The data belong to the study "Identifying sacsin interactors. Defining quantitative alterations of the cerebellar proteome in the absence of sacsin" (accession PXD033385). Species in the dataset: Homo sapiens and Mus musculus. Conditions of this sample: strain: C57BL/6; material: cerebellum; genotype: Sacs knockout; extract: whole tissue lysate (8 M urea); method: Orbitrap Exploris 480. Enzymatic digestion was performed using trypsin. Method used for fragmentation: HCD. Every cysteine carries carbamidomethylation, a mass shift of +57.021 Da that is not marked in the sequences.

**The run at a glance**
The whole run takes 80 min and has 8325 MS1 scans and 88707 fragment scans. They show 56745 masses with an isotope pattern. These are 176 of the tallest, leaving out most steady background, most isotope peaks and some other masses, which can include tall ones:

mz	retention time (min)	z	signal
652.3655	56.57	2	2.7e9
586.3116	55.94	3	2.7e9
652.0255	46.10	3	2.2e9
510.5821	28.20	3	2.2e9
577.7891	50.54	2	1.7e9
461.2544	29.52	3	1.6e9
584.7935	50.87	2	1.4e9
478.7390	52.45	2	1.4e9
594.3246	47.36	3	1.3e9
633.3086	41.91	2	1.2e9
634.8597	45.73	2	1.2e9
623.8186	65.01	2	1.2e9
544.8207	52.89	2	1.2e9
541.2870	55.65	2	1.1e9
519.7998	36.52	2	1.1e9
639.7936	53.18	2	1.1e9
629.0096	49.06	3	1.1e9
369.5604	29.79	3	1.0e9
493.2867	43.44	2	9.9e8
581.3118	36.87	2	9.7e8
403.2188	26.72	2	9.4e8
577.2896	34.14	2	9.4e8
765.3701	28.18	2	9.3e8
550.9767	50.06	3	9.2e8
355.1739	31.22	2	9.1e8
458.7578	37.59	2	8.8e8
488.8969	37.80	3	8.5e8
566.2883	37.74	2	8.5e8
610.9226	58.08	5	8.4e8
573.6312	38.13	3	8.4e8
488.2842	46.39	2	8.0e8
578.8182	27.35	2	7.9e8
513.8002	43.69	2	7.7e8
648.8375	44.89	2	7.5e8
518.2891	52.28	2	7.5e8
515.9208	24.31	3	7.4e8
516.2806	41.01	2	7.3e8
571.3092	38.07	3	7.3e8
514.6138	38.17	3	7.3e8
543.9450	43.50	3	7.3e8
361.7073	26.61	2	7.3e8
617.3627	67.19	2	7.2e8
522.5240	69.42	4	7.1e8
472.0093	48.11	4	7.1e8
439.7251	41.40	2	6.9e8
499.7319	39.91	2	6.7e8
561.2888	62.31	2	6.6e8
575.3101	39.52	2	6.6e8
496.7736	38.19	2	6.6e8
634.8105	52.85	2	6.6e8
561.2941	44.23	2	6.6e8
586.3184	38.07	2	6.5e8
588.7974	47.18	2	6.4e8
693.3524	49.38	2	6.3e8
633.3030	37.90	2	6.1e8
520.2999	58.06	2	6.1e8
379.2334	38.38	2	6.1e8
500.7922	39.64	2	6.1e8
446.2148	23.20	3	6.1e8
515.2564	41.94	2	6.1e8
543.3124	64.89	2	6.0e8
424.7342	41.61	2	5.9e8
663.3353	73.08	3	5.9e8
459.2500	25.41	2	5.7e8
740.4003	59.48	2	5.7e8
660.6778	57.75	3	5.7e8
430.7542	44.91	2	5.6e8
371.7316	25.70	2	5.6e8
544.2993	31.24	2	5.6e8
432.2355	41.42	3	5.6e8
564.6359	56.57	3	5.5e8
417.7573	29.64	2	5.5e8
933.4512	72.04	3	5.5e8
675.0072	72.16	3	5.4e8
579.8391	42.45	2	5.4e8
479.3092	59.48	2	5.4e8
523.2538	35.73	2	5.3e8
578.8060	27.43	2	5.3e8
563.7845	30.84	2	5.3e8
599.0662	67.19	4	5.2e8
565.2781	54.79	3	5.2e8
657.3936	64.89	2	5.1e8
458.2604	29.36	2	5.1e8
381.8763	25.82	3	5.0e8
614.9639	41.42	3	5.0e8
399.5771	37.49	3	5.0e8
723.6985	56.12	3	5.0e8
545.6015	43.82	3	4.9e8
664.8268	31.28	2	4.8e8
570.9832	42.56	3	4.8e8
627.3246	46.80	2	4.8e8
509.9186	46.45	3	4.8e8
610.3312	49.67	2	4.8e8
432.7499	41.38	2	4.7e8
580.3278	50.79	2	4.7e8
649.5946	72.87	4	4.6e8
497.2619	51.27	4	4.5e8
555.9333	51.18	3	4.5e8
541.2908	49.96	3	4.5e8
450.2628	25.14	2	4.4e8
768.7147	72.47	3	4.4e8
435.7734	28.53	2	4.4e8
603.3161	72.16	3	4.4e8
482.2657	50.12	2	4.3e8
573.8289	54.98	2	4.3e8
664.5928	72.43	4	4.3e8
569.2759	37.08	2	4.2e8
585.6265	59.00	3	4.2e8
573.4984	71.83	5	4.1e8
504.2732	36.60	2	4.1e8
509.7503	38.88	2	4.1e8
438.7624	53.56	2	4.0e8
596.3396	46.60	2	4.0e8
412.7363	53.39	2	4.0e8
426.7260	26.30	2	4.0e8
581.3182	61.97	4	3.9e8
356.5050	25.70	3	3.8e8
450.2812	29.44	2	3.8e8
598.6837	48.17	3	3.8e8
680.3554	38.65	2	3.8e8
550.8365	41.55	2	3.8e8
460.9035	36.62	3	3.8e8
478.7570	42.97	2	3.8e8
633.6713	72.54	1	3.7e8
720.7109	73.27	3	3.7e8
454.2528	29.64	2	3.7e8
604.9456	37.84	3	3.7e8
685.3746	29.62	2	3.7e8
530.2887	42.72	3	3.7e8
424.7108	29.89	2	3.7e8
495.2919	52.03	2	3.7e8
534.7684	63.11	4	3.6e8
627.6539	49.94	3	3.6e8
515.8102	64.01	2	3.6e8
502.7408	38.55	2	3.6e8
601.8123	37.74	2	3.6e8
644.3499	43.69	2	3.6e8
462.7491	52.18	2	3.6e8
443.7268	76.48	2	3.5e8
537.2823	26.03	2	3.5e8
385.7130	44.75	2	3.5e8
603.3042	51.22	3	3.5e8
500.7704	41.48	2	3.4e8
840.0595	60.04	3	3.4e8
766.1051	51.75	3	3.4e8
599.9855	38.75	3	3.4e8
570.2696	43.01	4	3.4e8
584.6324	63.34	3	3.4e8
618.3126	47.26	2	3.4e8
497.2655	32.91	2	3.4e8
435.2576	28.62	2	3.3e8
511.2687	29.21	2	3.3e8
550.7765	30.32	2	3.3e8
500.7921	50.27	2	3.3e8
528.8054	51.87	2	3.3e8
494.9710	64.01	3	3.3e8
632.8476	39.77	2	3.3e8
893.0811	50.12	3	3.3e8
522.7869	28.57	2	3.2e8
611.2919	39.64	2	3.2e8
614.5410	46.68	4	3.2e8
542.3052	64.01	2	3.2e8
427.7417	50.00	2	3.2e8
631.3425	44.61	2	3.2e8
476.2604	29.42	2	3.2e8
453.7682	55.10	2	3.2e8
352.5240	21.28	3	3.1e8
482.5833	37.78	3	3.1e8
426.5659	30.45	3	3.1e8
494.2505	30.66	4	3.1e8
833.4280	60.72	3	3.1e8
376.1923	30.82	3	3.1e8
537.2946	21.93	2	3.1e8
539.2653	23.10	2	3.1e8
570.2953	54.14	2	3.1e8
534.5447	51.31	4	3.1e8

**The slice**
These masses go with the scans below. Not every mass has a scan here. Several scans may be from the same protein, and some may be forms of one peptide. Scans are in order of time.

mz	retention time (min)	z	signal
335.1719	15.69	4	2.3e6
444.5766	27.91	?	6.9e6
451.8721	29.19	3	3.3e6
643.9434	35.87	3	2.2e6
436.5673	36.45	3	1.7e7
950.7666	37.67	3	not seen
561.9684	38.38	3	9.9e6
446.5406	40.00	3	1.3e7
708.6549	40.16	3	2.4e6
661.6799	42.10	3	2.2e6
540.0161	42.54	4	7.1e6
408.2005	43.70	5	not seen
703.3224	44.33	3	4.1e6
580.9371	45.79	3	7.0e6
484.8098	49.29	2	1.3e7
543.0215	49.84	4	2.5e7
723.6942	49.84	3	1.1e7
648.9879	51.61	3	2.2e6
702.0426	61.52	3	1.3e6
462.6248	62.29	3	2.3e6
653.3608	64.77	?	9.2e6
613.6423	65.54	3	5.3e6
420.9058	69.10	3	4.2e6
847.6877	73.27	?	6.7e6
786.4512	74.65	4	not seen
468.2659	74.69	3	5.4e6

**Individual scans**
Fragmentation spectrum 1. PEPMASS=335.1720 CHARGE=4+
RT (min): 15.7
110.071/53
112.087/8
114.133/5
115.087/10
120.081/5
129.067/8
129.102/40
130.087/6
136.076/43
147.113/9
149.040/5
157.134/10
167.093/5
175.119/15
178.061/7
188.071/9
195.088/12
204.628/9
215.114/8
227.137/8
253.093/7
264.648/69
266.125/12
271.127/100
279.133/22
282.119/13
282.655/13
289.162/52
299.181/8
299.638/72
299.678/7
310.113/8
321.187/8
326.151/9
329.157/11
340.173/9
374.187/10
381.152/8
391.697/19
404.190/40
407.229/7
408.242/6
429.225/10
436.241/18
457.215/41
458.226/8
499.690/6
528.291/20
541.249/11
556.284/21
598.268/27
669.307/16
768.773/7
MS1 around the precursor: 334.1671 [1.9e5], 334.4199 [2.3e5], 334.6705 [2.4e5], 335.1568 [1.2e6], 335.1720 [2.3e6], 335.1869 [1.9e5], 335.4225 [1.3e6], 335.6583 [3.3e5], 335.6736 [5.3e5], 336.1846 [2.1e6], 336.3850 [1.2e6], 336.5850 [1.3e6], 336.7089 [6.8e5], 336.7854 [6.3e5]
Ion assignments: y1 +R (175.119); y2 +N (289.162); y3 +D (404.190); y4 +H (541.249); y4^2+ (271.127); y5 +G (598.268); y5^2+ (299.638); y6 +A (669.307); y7^2+ +L (391.697); b3 +GDR (329.157); b5 +AG (457.215); b6 +V (556.284); y6-18^2+ (326.151); a6 (528.291); internal-AG (129.067); internal-GH-28 (167.093); internal-GH (195.088); internal-HD (253.093); internal-AGH (266.125); internal-GHD (310.113); internal-AGHD (381.152); imm. H (110.071); imm. R-17 (112.087)
Proposed peptides: {"GDRAGVLAGHDNR": "99%"}
From: Guanine nucleotide-binding protein G(I)/G(S)/G(T) subunit beta-2 (Gnb2, P62880) (or a close relative)

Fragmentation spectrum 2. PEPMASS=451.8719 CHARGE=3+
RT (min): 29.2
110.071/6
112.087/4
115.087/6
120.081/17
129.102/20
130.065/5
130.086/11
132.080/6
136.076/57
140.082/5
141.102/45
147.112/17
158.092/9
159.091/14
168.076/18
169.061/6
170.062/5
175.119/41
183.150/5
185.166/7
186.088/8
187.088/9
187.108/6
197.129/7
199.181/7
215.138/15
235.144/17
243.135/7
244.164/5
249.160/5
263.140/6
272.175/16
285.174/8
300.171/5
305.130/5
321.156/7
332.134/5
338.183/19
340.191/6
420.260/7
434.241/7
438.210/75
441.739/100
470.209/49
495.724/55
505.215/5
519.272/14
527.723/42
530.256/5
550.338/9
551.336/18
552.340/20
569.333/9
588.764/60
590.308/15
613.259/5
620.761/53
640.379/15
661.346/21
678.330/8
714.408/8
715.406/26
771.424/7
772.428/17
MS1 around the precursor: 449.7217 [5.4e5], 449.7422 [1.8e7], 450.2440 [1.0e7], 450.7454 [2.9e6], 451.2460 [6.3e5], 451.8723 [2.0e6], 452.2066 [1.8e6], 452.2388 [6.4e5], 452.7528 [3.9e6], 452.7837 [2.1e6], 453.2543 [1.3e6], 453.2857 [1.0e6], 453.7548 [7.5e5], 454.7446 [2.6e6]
Ion assignments: y1 +R (175.119); y2^2+ +C (168.076); y7^2+ (470.209); y8^2+ +D (527.723); y9^2+ +W (620.761); b2 +LW (300.171); y1-17 (158.092); y4-64 (505.215); y7-64^2+ (438.210); y8-64^2+ (495.724); y9-64^2+ (588.764); a2 (272.175); imm. R-17 (112.087); imm. W (159.091)
Proposed peptides: {"LWDVRDSM(+15.99)CR": "98%"}
From: Guanine nucleotide-binding protein G(I)/G(S)/G(T) subunit beta-2 (Gnb2, P62880)

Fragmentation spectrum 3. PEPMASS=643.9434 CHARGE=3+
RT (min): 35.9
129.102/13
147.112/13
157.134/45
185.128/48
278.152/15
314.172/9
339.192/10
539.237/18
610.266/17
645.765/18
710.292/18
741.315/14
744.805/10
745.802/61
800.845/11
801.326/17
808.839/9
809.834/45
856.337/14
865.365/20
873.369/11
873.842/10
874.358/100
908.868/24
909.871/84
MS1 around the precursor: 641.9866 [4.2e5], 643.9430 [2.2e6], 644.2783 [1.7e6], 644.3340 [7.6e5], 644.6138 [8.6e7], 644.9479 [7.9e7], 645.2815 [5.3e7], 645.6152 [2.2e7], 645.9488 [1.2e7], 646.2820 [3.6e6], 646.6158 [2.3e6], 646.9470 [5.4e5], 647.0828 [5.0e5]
Ion assignments: y1 +K (147.112); y2 +M (278.152); y4 +TC (539.237); y5 +A (610.266); y12^2+ (744.805); y13^2+ +Q (808.839); y15^2+ +AE (908.868); b2 +LA (185.128); b3 +E (314.172); y1-18 (129.102); a2 (157.134)
Proposed peptides: {"LAEQAE(-18.01)RYDDM(+15.99)ATCMK": "30%", "LAEQAERYD(-18.01)DM(+15.99)ATCMK": "25%", "LAEQAERYDD(-18.01)M(+15.99)ATCMK": "25%"}
The fragments leave the site open.
From: 14-3-3 protein theta (Ywhaq, P68254)

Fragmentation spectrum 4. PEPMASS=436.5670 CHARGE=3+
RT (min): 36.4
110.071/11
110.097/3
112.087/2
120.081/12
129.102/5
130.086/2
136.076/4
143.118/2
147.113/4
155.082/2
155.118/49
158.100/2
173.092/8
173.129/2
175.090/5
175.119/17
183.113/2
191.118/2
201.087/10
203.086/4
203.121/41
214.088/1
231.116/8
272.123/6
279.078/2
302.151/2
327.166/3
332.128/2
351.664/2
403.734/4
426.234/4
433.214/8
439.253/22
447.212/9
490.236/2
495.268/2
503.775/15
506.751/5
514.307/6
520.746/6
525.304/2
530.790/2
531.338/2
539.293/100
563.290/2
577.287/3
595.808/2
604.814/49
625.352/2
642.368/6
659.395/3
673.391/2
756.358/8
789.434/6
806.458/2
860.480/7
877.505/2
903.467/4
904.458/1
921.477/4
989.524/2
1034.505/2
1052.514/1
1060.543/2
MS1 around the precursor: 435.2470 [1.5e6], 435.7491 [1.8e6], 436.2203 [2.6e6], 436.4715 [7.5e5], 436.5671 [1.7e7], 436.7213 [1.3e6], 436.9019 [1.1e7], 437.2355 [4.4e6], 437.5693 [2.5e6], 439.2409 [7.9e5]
Ion assignments: y1 +R (175.119); y4 +SLR (531.338); y5 +Q (659.395); y6 +F (806.458); y6^2+ (403.734); y7 +A (877.505); y7^2+ (439.253); y8^2+ +E (503.775); y9^2+ +A (539.293); y10^2+ +M (604.814); b2 +VM (231.116); b3 +A (302.151); y4-17 (514.307); y5-17 (642.368); y6-17 (789.434); y7-17 (860.480); y8-17 (989.524); y9-17 (1060.543); y10-18^2+ (595.808); a2 (203.121); internal-AE-28 (173.092); internal-MA-28 (175.090); internal-AE (201.087); internal-MA (203.086); internal-AEA (272.123); internal-MAE (332.128); imm. R-17 (112.087); imm. F (120.081)
Proposed peptides: {"VMAEAFQSLRR": "99%"}
From: Glutamate receptor 1 (Gria1, P23818)

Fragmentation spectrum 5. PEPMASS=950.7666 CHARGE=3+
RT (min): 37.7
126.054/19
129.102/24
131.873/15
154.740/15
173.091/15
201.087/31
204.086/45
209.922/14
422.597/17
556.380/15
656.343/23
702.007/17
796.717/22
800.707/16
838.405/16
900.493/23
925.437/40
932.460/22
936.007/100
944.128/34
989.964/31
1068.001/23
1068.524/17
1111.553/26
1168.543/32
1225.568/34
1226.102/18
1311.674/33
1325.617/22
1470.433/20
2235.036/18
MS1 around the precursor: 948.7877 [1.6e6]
Ion assignments: y12 (1311.674); y12^2+ (656.343); y16^2+ (838.405); y18^2+ +SS (925.437); y19^2+ +E (989.964); y21^2+ +GV (1068.001); y23^2+ +NS (1168.543); y24^2+ +N (1225.568); y26^2+ +AE (1325.617); b2 +AE (201.087); y1-18 (129.102); a2 (173.091)
Proposed peptides: {"AEAENNSGVESSGYGSPGPTWDRGANLK": "90%"}
From: a variant or close relative of ATP-dependent RNA helicase A (Dhx9, O70133)

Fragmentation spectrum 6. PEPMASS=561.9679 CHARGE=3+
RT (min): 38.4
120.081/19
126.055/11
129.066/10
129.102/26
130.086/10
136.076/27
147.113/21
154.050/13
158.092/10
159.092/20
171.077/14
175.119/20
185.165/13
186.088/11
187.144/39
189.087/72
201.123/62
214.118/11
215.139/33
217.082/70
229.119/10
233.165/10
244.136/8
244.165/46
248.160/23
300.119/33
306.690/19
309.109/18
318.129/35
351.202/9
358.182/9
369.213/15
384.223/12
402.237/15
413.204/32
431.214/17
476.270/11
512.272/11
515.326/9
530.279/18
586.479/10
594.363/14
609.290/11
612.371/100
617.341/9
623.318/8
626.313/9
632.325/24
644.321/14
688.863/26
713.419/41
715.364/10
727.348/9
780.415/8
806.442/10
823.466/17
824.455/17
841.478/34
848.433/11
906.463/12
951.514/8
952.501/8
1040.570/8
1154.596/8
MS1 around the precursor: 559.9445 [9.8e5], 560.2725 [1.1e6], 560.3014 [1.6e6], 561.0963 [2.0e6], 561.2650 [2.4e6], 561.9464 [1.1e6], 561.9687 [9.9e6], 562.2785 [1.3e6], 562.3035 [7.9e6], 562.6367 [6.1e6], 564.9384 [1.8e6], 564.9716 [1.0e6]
Ion assignments: y1 +K (147.113); y2 +P (244.165); y4 +GT (402.237); y5 +L (515.326); y6 +P (612.371); y6^2+ (306.690); y7 +T (713.419); y8 +Q (841.478); y10 +AQ (1040.570); b2 +SE (217.082); b3 +T (318.129); b4 +L (431.214); b5 +V (530.279); b6 +N (644.321); b7 +A (715.364); y1-18 (129.102); y1-17 (130.086); y4-18 (384.223); y6-18 (594.363); y8-18 (823.466); y8-17 (824.455); y9-18 (951.514); y9-17 (952.501); y9-18^2+ (476.270); b3-18 (300.119); b4-18 (413.204); b5-18 (512.272); b6-18 (626.313); a2 (189.087); internal-NA-28 (158.092); internal-NA (186.088); internal-TL-28 (187.144); internal-VN (214.118); internal-TL (215.139); internal-TPLG (369.213)
Proposed peptides: {"SETLVNAQQTPLGTPK": "99%"}
From: Paralemmin-1 (Palm, Q9Z0P4)

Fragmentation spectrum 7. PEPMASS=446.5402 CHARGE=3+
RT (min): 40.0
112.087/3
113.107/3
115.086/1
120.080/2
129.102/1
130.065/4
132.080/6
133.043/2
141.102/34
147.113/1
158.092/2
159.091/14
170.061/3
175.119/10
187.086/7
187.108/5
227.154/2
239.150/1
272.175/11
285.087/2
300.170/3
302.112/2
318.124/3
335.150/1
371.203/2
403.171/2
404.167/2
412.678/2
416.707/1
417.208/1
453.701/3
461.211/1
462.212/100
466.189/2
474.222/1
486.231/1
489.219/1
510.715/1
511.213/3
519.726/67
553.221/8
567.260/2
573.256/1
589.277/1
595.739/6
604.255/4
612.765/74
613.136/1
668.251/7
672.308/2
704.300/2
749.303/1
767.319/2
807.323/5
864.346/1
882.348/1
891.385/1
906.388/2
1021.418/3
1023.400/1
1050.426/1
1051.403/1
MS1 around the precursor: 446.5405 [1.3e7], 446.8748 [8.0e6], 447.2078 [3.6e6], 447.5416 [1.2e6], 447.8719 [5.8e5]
Relative to scan 2, this peptide measures about 16.00 Da lighter. The peaks in common include that scan's b2 and y1. Moved by the same mass, divided by the ion's charge: scan 2's y7^2+ to 462.212, y8^2+ to 519.726, y9^2+ to 612.765.
Ion assignments: y1 +R (175.119); y2 +C (335.150); y3 +M (466.189); y4 +S (553.221); y5 +D (668.251); y6^2+ +R (412.678); y7^2+ +V (462.212); y8^2+ +D (519.726); y9^2+ +W (612.765); b2 +LW (300.170); y1-17 (158.092); y2-17 (318.124); y6-17 (807.323); y6-17^2+ (404.167); y7-17 (906.388); y7-17^2+ (453.701); y8-17 (1021.418); y8-18^2+ (510.715); y8-17^2+ (511.213); y9-17^2+ (604.255); a2 (272.175); internal-WD (302.112); internal-DVR (371.203); internal-DVRD (486.231); imm. R-17 (112.087); imm. C(cam) (133.043); imm. W (159.091)
Proposed peptides: {"LWDVRDSMCR": "99%"}
From: Guanine nucleotide-binding protein G(I)/G(S)/G(T) subunit beta-2 (Gnb2, P62880)

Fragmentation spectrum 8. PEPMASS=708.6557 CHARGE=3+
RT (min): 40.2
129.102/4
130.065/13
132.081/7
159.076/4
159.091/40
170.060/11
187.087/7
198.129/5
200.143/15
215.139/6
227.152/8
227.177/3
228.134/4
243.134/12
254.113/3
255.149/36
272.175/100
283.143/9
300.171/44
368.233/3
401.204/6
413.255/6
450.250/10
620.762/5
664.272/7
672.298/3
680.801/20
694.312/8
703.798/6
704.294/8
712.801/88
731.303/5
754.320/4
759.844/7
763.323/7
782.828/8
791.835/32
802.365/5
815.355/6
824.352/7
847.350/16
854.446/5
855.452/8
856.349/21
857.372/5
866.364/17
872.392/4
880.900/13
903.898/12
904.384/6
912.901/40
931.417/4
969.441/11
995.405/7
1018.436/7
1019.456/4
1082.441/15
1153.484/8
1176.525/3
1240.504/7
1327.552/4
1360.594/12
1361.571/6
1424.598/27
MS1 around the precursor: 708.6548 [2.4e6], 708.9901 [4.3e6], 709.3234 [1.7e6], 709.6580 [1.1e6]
Ion assignments: y3 +M(+15.99)RK (450.250); y4^2+ +D (283.143); y5 +E (694.312); y7 +GD (866.364); y8 +E (995.405); y9 +S (1082.441); y10 +A (1153.484); y11 +S (1240.504); y11^2+ (620.762); y12 +S (1327.552); y12^2+ (664.272); y13 +P (1424.598); y13^2+ (712.801); y14^2+ +T (763.323); y15^2+ +G (791.835); y16^2+ +E (856.349); y17^2+ +L (912.901); y18^2+ +L (969.441); b2 +WL (300.171); b3 +L (413.255); y1-18 (129.102); y7-64 (802.365); y8-64 (931.417); y13-64 (1360.594); y13-64^2+ (680.801); y13-18^2+ (703.798); y13-17^2+ (704.294); y14-18^2+ (754.320); y15-18^2+ (782.828); y16-64^2+ (824.352); y16-18^2+ (847.350); y17-64^2+ (880.900); y17-18^2+ (903.898); y17-17^2+ (904.384); a2 (272.175); internal-GT (159.076); internal-LE-28 (215.139); internal-LL (227.177); internal-LE (243.134); internal-LEGT (401.204); imm. W (159.091)
Proposed peptides: {"WLLEGTPSSASEGDEDM(+15.99)RK": "99%"}
From: Paralemmin-1 (Palm, Q9Z0P4)

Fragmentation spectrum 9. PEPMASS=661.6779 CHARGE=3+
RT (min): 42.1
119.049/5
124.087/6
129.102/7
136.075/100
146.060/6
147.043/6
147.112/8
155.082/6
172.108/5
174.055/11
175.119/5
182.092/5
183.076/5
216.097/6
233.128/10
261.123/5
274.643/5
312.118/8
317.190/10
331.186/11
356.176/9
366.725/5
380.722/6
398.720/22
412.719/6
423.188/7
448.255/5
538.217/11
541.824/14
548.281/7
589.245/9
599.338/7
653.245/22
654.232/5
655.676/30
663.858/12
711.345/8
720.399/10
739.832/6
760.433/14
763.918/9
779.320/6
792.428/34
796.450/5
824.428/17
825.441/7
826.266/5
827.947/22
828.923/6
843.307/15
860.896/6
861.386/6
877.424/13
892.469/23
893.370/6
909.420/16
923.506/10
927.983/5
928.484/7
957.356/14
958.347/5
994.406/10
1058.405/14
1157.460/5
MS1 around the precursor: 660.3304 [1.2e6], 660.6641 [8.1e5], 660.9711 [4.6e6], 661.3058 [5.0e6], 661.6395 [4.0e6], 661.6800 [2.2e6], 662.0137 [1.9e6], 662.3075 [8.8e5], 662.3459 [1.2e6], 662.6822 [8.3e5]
Ion assignments: y1 +R (175.119); y10^2+ (541.824); y11^2+ +D (599.338); y12^2+ +E (663.858); y13^2+ +L (720.399); y14^2+ +S (763.918); y15^2+ +G (792.428); y16^2+ +A (827.947); y17^2+ +E (892.469); y18^2+ +A (927.983); b2-18 (182.092); b2-17 (183.076); b3-17 (312.118); a2 (172.108); parent-18^3+ (655.676); internal-AGS (216.097); y18^2+ isotope (928.484)
Proposed peptides: {"QAEAGSLEDVGSGRPQLLR": "99%"}
From: KN motif and ankyrin repeat domain-containing protein 4 (Kank4, Q6P9J5)

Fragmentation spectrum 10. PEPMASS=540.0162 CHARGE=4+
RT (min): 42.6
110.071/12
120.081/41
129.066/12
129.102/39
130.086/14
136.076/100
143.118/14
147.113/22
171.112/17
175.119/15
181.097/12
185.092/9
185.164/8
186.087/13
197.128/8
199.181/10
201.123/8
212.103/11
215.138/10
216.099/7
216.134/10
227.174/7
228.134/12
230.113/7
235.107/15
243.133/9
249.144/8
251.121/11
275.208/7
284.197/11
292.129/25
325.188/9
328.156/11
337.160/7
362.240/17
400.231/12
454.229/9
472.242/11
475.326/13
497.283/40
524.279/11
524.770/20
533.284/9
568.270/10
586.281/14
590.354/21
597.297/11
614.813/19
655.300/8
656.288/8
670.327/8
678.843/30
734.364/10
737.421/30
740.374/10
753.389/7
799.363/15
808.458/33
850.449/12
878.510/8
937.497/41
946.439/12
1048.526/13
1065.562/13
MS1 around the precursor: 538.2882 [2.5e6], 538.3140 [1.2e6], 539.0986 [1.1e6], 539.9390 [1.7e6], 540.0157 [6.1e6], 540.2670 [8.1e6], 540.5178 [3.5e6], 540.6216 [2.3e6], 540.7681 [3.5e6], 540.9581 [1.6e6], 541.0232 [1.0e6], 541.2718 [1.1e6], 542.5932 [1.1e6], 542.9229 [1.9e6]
Ion assignments: y1 +K (147.113); y2 +K (275.208); y3 +S (362.240); y4 +I (475.326); y5 +D (590.354); y6 +F (737.421); y7 +A (808.458); y8 +E (937.497); y9 +Q (1065.562); y9^2+ (533.284); y10^2+ +Y (614.813); y12^2+ +GA (678.843); b2 +QT (230.113); b4 +IE (472.242); b5 +N (586.281); y1-18 (129.102); y1-17 (130.086); y9-17 (1048.526); y9-18^2+ (524.279); y9-17^2+ (524.770); y12-17^2+ (670.327); y13-17^2+ (734.364); b2-18 (212.103); b3-18 (325.188); b4-18 (454.229); b5-18 (568.270); b6-18 (655.300); b6-17 (656.288); internal-GA (129.066); internal-QG (186.087); internal-TI-18 (197.128); internal-IS (201.123); internal-TI (215.138); internal-SQ (216.099); internal-SK (216.134); internal-AY (235.107); internal-IE (243.133); internal-YQ (292.129); imm. F (120.081); imm. Y (136.076)
Proposed peptides: {"QTIENSQGAYQEAFDISKK": "99%"}
From: 14-3-3 protein theta (Ywhaq, P68254)

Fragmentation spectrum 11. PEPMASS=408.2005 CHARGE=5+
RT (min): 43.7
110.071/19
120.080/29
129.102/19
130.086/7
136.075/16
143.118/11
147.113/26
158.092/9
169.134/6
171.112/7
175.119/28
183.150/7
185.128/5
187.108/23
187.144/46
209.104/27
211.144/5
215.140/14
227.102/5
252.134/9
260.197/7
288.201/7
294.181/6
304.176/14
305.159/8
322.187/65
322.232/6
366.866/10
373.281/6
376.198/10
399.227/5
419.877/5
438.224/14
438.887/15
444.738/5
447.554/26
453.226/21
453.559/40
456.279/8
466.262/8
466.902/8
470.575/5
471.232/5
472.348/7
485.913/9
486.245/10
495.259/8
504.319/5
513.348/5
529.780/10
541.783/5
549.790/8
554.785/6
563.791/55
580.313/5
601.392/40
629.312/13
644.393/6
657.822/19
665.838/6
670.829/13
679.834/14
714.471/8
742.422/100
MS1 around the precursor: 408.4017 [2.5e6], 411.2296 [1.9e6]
Ion assignments: y1 +R (175.119); y2 +F (322.187); y3 +M (453.226); b7^2+ (444.738); b8^2+ +T (495.259); b9^2+ +H (563.791); b9^3+ (376.198); b10^2+ +M (629.312); b10^3+ (419.877); b11^2+ +T (679.834); b11^3+ (453.559); b12^3+ +P (485.913); y1-17 (158.092); y2-18 (304.176); y2-17 (305.159); b9-18^2+ (554.785); b11-18^2+ (670.829); imm. H (110.071); imm. F (120.080); b12^3+ isotope (486.245)
Proposed peptides: {"ARFDRLETHMTPEMFR": "99%"}
From: ATP-dependent RNA helicase A (Dhx9, O70133)

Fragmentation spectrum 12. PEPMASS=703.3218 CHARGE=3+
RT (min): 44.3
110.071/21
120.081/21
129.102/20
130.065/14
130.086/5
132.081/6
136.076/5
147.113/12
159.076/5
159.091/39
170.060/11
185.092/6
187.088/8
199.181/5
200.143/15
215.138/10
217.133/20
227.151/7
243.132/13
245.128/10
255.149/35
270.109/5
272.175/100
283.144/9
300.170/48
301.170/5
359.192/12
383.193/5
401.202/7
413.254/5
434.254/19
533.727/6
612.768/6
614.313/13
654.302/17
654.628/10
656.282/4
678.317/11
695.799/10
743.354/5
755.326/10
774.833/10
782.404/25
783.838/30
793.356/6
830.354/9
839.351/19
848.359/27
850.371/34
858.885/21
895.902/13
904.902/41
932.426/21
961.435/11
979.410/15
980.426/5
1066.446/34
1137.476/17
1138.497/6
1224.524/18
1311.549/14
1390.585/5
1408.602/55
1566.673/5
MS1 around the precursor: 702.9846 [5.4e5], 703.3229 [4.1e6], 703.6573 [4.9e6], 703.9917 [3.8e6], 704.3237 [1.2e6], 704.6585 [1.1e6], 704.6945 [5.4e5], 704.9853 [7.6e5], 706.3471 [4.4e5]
Against scan 8, this peptide measures about 16.00 Da lighter. Recurring here: that scan's b2 and b3. Shifted by that mass: that scan's y3 to 434.254, y5 to 678.317, y7 to 850.371, y8 to 979.410, y9 to 1066.446.
Ion assignments: y1 +K (147.113); y3 +MR (434.254); y5 +ED (678.317); y6 +D (793.356); y7 +G (850.371); y8 +E (979.410); y9 +S (1066.446); y9^2+ (533.727); y10 +A (1137.476); y11 +S (1224.524); y12 +S (1311.549); y12^2+ (656.282); y13 +P (1408.602); y14^2+ +T (755.326); y15 +G (1566.673); y15^2+ (783.838); y16^2+ +E (848.359); y17^2+ +L (904.902); y18^2+ +L (961.435); b2 +WL (300.170); b3 +L (413.254); y1-18 (129.102); y1-17 (130.086); y13-18 (1390.585); y13-18^2+ (695.799); y15-18^2+ (774.833); y16-18^2+ (839.351); y17-18^2+ (895.902); a2 (272.175); internal-GT (159.076); internal-PS (185.092); internal-LE-28 (215.138); internal-LE (243.132); internal-LEGT (401.202); imm. W (159.091)
Proposed peptides: {"WLLEGTPSSASEGDEDMRK": "99%"}
From: Paralemmin-1 (Palm, Q9Z0P4)

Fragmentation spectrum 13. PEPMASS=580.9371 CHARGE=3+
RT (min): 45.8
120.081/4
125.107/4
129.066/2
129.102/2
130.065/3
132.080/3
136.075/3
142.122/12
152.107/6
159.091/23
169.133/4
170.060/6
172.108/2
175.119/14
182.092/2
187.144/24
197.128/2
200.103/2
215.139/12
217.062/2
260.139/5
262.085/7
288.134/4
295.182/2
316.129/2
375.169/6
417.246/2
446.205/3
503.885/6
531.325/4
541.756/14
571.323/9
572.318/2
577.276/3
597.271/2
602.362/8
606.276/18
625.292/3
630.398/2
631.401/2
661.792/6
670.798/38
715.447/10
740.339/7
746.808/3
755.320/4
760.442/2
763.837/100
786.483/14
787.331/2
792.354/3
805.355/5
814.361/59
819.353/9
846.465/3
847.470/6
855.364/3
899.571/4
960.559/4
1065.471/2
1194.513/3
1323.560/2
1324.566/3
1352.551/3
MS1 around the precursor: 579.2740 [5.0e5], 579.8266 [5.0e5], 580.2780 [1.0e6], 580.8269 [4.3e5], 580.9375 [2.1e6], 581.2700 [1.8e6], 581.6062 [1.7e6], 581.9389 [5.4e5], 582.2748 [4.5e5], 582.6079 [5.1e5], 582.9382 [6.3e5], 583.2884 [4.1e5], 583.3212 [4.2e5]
Ion assignments: y1 +R (175.119); y3 +LE (417.246); y4 +C (577.276); y5 +Y (740.339); y6 +D (855.364); y8^2+ +AR (541.756); y9^2+ +E (606.276); y10^2+ +E (670.798); y11^2+ +W (763.837); y12^2+ +T (814.361); b2 +LT (215.139); b10 (1324.566); y8-17 (1065.471); y9-17 (1194.513); y9-18^2+ (597.271); y10-17 (1323.560); y10-18^2+ (661.792); y11-17^2+ (755.320); y12-18^2+ (805.355); b2-18 (197.128); a2 (187.144); internal-TW-28 (260.139); internal-TW (288.134); internal-WE (316.129); imm. Y (136.075); imm. W (159.091)
Proposed peptides: {"LTWEEARDYCLER": "99%"}
From: Brevican core protein (Bcan, Q61361)
Further peaks fit a co-eluting peptide: M(+15.99)NLAIALTAAR (2+), giving b2 (262.085); b3 (375.169); b4 (446.205); y5 (531.325); y6 (602.362); y7 (715.447); y8 (786.483); y9 (899.571)

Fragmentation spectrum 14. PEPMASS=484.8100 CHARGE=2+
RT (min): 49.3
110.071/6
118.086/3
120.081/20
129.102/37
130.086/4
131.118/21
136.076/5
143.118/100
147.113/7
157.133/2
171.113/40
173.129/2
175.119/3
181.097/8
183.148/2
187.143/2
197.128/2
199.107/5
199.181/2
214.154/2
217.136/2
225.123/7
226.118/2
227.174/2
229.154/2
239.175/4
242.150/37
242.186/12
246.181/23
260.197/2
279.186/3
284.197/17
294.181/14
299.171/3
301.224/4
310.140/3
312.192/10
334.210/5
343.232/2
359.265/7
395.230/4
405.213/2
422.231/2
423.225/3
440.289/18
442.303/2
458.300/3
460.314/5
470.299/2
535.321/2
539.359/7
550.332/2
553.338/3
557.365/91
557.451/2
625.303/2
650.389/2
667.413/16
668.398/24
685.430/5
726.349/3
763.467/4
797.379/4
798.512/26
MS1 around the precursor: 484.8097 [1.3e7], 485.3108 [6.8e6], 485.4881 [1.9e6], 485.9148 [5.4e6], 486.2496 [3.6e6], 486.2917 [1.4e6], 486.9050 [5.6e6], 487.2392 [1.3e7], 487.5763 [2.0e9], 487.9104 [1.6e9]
Ion assignments: y1 +V (118.086); y2 +K (246.181); y3 +L (359.265); y4 +T (460.314); y5 +P (557.365); y5^2+ (279.186); y6 +Q (685.430); y7 +L (798.512); b2 +GI (171.113); b3 +L (284.197); y2-17 (229.154); y4-18 (442.303); y5-18 (539.359); y6-18 (667.413); y6-17 (668.398); y6-18^2+ (334.210); b4-17 (395.230); a2 (143.118); internal-PT-18 (181.097); internal-PT (199.107); internal-IL-28 (199.181); internal-LQ-28 (214.154); internal-QP (226.118); internal-IL (227.174); internal-LQ (242.150); internal-LK (242.186); internal-PTL-18 (294.181); internal-PTL (312.192); internal-TLK (343.232); internal-PTLK (440.289)
Proposed peptides: {"GILQPTLKV": "99%"}
From: Phosphatidate cytidylyltransferase 1 (Cds1, P98191)

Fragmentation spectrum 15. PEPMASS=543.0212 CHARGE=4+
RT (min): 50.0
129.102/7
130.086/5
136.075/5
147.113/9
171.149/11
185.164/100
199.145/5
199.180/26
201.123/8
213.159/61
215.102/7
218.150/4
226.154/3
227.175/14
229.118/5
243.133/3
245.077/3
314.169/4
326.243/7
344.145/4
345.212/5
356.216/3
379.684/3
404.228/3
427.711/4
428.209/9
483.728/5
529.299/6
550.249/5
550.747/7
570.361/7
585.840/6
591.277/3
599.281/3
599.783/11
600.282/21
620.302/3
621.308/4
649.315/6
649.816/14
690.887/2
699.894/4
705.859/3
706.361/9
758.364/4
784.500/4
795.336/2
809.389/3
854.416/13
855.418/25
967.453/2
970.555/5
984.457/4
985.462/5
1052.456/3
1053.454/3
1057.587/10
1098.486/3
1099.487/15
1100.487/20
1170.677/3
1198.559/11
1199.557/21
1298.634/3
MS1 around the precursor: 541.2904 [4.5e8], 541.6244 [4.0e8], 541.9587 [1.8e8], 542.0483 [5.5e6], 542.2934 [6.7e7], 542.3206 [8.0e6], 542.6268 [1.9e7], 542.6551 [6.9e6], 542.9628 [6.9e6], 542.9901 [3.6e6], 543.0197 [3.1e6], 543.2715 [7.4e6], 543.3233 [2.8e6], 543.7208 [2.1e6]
Ion assignments: y1 +K (147.113); y7^2+ (428.209); y9 +MN (1100.487); y9^2+ (550.747); y10 +V (1199.557); y10^2+ (600.282); y11 +V (1298.634); y11^2+ (649.816); b2 +EL (243.133); y1-18 (129.102); y1-17 (130.086); y10-18^2+ (591.277); b8-17 (854.416); b8-17^2+ (427.711); imm. Y (136.075)
Proposed peptides: {"ELVDKATNVVMNYSEIESK": "90%"}
From: Clathrin interactor 1 (CLINT1, Q14677, Homo sapiens)
Further peaks fit a co-eluting peptide: LLEVLSGETLPKPTK (3+), giving b2 (227.175); y3 (345.212); b3 (356.216); y5 (570.361); y9 (970.555); y10 (1057.587)

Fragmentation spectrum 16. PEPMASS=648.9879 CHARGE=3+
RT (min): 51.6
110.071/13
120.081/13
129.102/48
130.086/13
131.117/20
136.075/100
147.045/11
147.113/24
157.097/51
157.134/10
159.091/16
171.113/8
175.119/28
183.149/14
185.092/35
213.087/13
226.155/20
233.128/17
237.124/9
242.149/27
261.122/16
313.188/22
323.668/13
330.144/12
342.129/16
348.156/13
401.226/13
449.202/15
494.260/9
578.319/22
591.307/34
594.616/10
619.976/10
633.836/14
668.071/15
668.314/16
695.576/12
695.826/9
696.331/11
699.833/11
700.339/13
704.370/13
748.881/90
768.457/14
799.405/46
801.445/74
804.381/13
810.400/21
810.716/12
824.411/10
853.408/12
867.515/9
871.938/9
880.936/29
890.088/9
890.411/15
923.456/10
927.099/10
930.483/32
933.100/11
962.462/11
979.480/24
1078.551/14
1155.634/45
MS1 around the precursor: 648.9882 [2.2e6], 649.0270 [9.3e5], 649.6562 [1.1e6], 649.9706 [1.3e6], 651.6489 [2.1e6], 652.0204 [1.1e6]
Ion assignments: y1 +R (175.119); y4 +WVM (591.307); y6 +PI (801.445); y6^2+ (401.226); y7 +E (930.483); y9 +PK (1155.634); y9^2+ (578.319); y12^2+ +PDE (748.881); y13^2+ +T (799.405); y14^2+ +Y (880.936); y15^3+ +P (619.976); b2 +SP (185.092); b3 +Y (348.156); b4 +T (449.202); y10-18^2+ (633.836); y14-18^2+ (871.938); b3-18 (330.144); a2 (157.097); internal-PD (213.087); internal-PK (226.155); internal-PY-28 (233.128); internal-PY (261.122); internal-PDE (342.129); imm. Y (136.075); imm. W (159.091)
Proposed peptides: {"SPYTPDEPKEPIWVMR": "99%"}
From: Amyloid-beta A4 precursor protein-binding family A member 1 (Apba1, B2RUJ5)

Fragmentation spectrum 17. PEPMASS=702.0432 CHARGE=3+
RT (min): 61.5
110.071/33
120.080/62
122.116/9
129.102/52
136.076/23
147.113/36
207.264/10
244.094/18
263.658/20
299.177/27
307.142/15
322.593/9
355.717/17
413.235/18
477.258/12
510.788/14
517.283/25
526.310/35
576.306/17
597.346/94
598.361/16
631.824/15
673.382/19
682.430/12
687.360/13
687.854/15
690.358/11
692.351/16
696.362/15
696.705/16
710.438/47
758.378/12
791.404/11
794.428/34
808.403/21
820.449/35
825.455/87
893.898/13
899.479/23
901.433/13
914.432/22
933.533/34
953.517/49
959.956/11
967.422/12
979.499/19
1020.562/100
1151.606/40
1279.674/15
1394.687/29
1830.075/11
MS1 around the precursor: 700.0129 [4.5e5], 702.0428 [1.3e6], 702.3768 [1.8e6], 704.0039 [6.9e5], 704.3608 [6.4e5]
Ion assignments: y1 +K (147.113); y2 +C (307.142); y4 +PL (517.283); y5 +R (673.382); y6 +F (820.449); y7 +L (933.533); y8 +S (1020.562); y8^2+ (510.788); y9 +M (1151.606); y9^2+ (576.306); y10 +Q (1279.674); y11 +D (1394.687); b5 (526.310); b5^2+ (263.658); b6 +A (597.346); b6^2+ (299.177); b7 +I (710.438); b7^2+ (355.717); b8 +D (825.455); b8^2+ (413.235); b9 +Q (953.517); b9^2+ (477.258); b14^2+ (794.428); b16^2+ +PL (899.479); b17^2+ +C (979.499); y1-18 (129.102); y10-17^2+ (631.824); parent-17^3+ (696.362); internal-DQ (244.094); imm. F (120.080)
Proposed peptides: {"RGALQAIDQMSLFRPLCK": "99%"}
From: 2-hydroxyacyl-CoA lyase 2 (Ilvbl, Q8BU33)

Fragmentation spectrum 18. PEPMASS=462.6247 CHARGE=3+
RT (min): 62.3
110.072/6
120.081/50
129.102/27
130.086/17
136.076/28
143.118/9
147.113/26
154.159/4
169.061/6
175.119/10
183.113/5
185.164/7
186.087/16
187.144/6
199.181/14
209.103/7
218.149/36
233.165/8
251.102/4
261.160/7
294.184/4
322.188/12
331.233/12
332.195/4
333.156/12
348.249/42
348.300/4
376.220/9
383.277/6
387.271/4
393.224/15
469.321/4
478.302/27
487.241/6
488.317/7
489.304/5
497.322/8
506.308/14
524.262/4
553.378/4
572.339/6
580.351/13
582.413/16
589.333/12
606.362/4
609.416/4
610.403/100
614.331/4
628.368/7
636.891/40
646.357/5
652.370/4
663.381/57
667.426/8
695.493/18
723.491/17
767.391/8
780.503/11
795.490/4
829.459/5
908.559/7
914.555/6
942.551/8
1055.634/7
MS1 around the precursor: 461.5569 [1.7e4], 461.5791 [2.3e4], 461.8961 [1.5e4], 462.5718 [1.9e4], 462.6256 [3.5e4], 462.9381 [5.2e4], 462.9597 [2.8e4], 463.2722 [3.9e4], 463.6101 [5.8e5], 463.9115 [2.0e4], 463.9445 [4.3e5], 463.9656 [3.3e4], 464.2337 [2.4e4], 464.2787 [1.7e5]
Ion assignments: y1 +K (147.113); y2 +A (218.149); y3 +L (331.233); y4 +F (478.302); y5 +Q (606.362); y6 +G (663.381); y6^2+ (332.195); y11^2+ (580.351); y12^2+ +L (636.891); b3 +LLR (383.277); b5 +LG (553.378); b6 +G (610.403); b7 +I (723.491); b8 +G (780.503); b9 +Q (908.559); b10 +F (1055.634); y1-18 (129.102); y1-17 (130.086); y5-17 (589.333); y6-17 (646.357); a2 (199.181); a7 (695.493); internal-GQ (186.087); internal-FL-28 (233.165); internal-FL (261.160); internal-GQF (333.156); imm. F (120.081)
Proposed peptides: {"LLRLGGIGQFLAK": "99%"}
From: ATP-dependent RNA helicase A (Dhx9, O70133)

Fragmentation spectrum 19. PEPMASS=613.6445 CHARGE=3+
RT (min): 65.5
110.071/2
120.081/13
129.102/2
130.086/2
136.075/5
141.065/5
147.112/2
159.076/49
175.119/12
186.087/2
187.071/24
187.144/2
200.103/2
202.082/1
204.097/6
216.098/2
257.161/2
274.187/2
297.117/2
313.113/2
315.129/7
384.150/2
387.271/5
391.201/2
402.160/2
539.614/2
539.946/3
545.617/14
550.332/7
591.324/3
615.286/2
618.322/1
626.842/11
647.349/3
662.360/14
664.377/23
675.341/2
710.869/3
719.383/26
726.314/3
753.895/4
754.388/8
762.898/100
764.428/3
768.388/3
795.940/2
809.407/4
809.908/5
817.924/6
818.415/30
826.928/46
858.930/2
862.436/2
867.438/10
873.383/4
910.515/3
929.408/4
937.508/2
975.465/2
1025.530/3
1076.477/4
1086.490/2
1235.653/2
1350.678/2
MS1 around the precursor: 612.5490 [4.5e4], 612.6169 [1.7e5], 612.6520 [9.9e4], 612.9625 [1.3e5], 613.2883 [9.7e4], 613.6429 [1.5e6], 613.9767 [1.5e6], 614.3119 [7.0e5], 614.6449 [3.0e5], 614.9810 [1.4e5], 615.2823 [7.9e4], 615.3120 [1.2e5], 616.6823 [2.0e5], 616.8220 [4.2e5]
Ion assignments: y1 +R (175.119); y2 +V (274.187); y3 +L (387.271); y4 +Y (550.332); y5 +N (664.377); y7 +FV (910.515); y9^2+ +RD (591.324); y10^2+ +A (626.842); y11^2+ +A (662.360); y12^2+ +N (719.383); y13^2+ +S (762.898); y14^2+ +Q (826.928); b2 +DA (187.071); b3 +Q (315.129); b4 +S (402.160); b9 (929.408); b10 +F (1076.477); y2-17 (257.161); y5-17 (647.349); y10-17 (1235.653); y12-17^2+ (710.869); y13-18^2+ (753.895); y13-17^2+ (754.388); y14-18^2+ (817.924); y14-17^2+ (818.415); b3-18 (297.117); b4-18 (384.150); a2 (159.076); internal-NA (186.087); internal-AQ (200.103); internal-SN (202.082); internal-QS (216.098); imm. F (120.081); imm. Y (136.075)
Proposed peptides: {"DAQSNAARDFVNYLVR": "99%"}
From: ATP-dependent RNA helicase A (Dhx9, O70133)

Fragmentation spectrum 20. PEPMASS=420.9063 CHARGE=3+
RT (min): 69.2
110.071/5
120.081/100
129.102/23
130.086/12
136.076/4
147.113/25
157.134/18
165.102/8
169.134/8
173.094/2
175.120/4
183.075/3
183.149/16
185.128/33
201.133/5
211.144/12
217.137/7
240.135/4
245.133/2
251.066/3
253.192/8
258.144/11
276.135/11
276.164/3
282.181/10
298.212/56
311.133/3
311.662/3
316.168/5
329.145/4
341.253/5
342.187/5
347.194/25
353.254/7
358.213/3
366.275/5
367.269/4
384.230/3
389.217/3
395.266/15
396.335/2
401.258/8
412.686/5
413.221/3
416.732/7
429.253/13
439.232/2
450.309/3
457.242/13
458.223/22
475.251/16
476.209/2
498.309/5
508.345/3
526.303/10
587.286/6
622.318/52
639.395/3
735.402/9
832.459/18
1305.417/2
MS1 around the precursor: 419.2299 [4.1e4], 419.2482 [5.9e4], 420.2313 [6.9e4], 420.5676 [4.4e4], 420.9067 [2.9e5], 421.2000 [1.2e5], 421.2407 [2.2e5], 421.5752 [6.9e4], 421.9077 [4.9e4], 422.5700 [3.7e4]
Ion assignments: y1 +K (147.113); y3 +AE (347.194); y4 +Q (475.251); y5 +F (622.318); y5^2+ (311.662); y6 +L (735.402); y7 +P (832.459); y7^2+ (416.732); b2 +IA (185.128); b3 +L (298.212); b4 +M (429.253); b5 +P (526.303); b6 +L (639.395); y1-18 (129.102); y1-17 (130.086); y2-18 (258.144); y4-18 (457.242); y4-17 (458.223); a2 (157.134); a4 (401.258); a5 (498.309); internal-PL-28 (183.149); internal-PL (211.144); internal-LM-28 (217.137); internal-LM (245.133); internal-FQ (276.135); internal-QAE-18 (311.133); internal-ALM (316.168); internal-QAE (329.145); internal-LMP (342.187); internal-PLF (358.213); internal-LFQ (389.217); internal-ALMP (413.221); imm. F (120.081)
Proposed peptides: {"IALMPLFQAEK": "99%"}
From: NADH dehydrogenase [ubiquinone] 1 alpha subcomplex subunit 13 (Ndufa13, Q9ERS2)

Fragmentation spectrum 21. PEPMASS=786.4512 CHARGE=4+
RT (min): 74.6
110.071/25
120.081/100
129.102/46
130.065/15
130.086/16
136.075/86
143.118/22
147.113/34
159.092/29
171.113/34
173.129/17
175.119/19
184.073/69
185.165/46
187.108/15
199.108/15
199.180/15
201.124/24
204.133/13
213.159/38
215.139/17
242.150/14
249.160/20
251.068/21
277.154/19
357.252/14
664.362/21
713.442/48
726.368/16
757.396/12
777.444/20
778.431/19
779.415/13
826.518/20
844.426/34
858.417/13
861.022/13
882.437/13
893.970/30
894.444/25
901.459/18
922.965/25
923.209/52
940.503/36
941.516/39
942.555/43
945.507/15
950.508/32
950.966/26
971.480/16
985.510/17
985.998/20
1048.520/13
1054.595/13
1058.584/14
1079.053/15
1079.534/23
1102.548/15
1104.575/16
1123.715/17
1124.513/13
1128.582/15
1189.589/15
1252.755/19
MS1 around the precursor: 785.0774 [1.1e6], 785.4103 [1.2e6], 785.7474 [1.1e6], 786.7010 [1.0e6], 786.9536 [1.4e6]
Ion assignments: y1 +K (147.113); y3 +PL (357.252); y6 +PMK (713.442); y7 +L (826.518); y10 +ALL (1123.715); y11 +E (1252.755); y15^2+ (861.022); y16^2+ +Y (942.555); b2 +LV (213.159); y1-18 (129.102); y1-17 (130.086); y18-18^2+ (1054.595); b11-18 (1128.582); a2 (185.165); imm. F (120.081); imm. Y (136.075)
Proposed peptides: {"LVLSGFLASEEIYINQLEALLLPMKPLK": "90%"}
From: Active breakpoint cluster region-related protein (Abr, Q5SSL4)

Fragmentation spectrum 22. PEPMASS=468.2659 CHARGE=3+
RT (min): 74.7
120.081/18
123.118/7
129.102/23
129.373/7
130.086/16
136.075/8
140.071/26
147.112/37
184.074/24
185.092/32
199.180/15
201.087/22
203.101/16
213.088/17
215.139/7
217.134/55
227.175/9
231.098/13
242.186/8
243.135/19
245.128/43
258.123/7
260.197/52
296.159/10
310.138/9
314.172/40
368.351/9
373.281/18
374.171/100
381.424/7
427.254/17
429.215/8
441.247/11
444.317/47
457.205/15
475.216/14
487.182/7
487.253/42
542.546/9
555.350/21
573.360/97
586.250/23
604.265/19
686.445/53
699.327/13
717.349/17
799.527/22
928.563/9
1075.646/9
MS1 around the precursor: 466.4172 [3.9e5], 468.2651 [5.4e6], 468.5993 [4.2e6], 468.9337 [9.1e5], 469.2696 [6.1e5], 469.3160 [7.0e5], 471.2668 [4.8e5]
Ion assignments: y1 +K (147.112); y2 +L (260.197); y3 +L (373.281); y4 +A (444.317); y5 +E (573.360); y6 +I (686.445); y7 +L (799.527); y8 +E (928.563); y9 +F (1075.646); b2 +ET (231.098); b4 +PF (475.216); b5 +E (604.265); b6 +L (717.349); y1-18 (129.102); y1-17 (130.086); y2-18 (242.186); y5-18 (555.350); b2-18 (213.088); b3-18 (310.138); b4-18 (457.205); b5-18 (586.250); b6-18 (699.327); a2 (203.101); internal-LI-28 (199.180); internal-EA (201.087); internal-EL-28 (215.139); internal-PF-28 (217.134); internal-LI (227.175); internal-EL (243.135); internal-PF (245.128); internal-IEA-18 (296.159); internal-IEA (314.172); internal-PFE (374.171); internal-LIEA (427.254); internal-PFEL (487.253); imm. F (120.081)
Proposed peptides: {"ETPFELIEALLK": "99%"}
From: ATP-dependent RNA helicase A (Dhx9, O70133)

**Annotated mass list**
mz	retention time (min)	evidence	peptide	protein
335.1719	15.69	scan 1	GDRAGVLAGHDNR	Gnb2 (or a close relative)
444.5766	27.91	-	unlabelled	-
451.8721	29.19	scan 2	LWDVRDSM(+15.99)CR	Gnb2
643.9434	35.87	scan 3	LAEQAE(-18.01)RYDDM(+15.99)ATCMK (site uncertain)	Ywhaq
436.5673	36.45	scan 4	VMAEAFQSLRR	Gria1
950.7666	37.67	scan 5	AEAENNSGVESSGYGSPGPTWDRGANLK	a variant or close relative of Dhx9
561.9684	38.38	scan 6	SETLVNAQQTPLGTPK	Palm
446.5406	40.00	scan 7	LWDVRDSMCR	Gnb2
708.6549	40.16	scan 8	WLLEGTPSSASEGDEDM(+15.99)RK	Palm
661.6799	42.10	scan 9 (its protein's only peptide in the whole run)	QAEAGSLEDVGSGRPQLLR	Kank4 (rests on one peptide)
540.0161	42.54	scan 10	QTIENSQGAYQEAFDISKK	Ywhaq
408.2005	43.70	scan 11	ARFDRLETHMTPEMFR	Dhx9
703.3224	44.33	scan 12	WLLEGTPSSASEGDEDMRK	Palm
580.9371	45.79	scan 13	LTWEEARDYCLER	Bcan
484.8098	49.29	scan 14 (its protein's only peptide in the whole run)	GILQPTLKV	Cds1 (rests on one peptide)
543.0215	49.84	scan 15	ELVDKATNVVMNYSEIESK	CLINT1
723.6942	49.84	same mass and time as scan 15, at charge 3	ELVDKATNVVMNYSEIESK	CLINT1
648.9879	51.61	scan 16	SPYTPDEPKEPIWVMR	Apba1
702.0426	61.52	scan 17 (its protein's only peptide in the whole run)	RGALQAIDQMSLFRPLCK	Ilvbl (rests on one peptide)
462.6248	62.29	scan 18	LLRLGGIGQFLAK	Dhx9
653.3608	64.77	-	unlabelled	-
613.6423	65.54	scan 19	DAQSNAARDFVNYLVR	Dhx9
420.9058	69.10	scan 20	IALMPLFQAEK	Ndufa13
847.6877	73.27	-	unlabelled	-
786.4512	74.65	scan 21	LVLSGFLASEEIYINQLEALLLPMKPLK	Abr
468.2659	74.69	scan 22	ETPFELIEALLK	Dhx9

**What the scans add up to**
- Scans 1, 2 and 7: 2 peptides of Guanine nucleotide-binding protein G(I)/G(S)/G(T) subunit beta-2 (Gnb2, P62880). These scans cover residues 210-219 and 302-314 of its 340 residues. 1 of the peptides could also come from a close relative.
- Scans 3 and 10: 2 peptides of 14-3-3 protein theta (Ywhaq, P68254). These scans cover residues 12-27 and 140-158 of its 245 residues.
- Scans 5, 11, 18, 19 and 22: 5 peptides of ATP-dependent RNA helicase A (Dhx9, O70133) or of its close relatives.
- Scans 6, 8 and 12: 2 peptides of Paralemmin-1 (Palm, Q9Z0P4). These scans cover residues 54-72 and 132-147 of its 383 residues.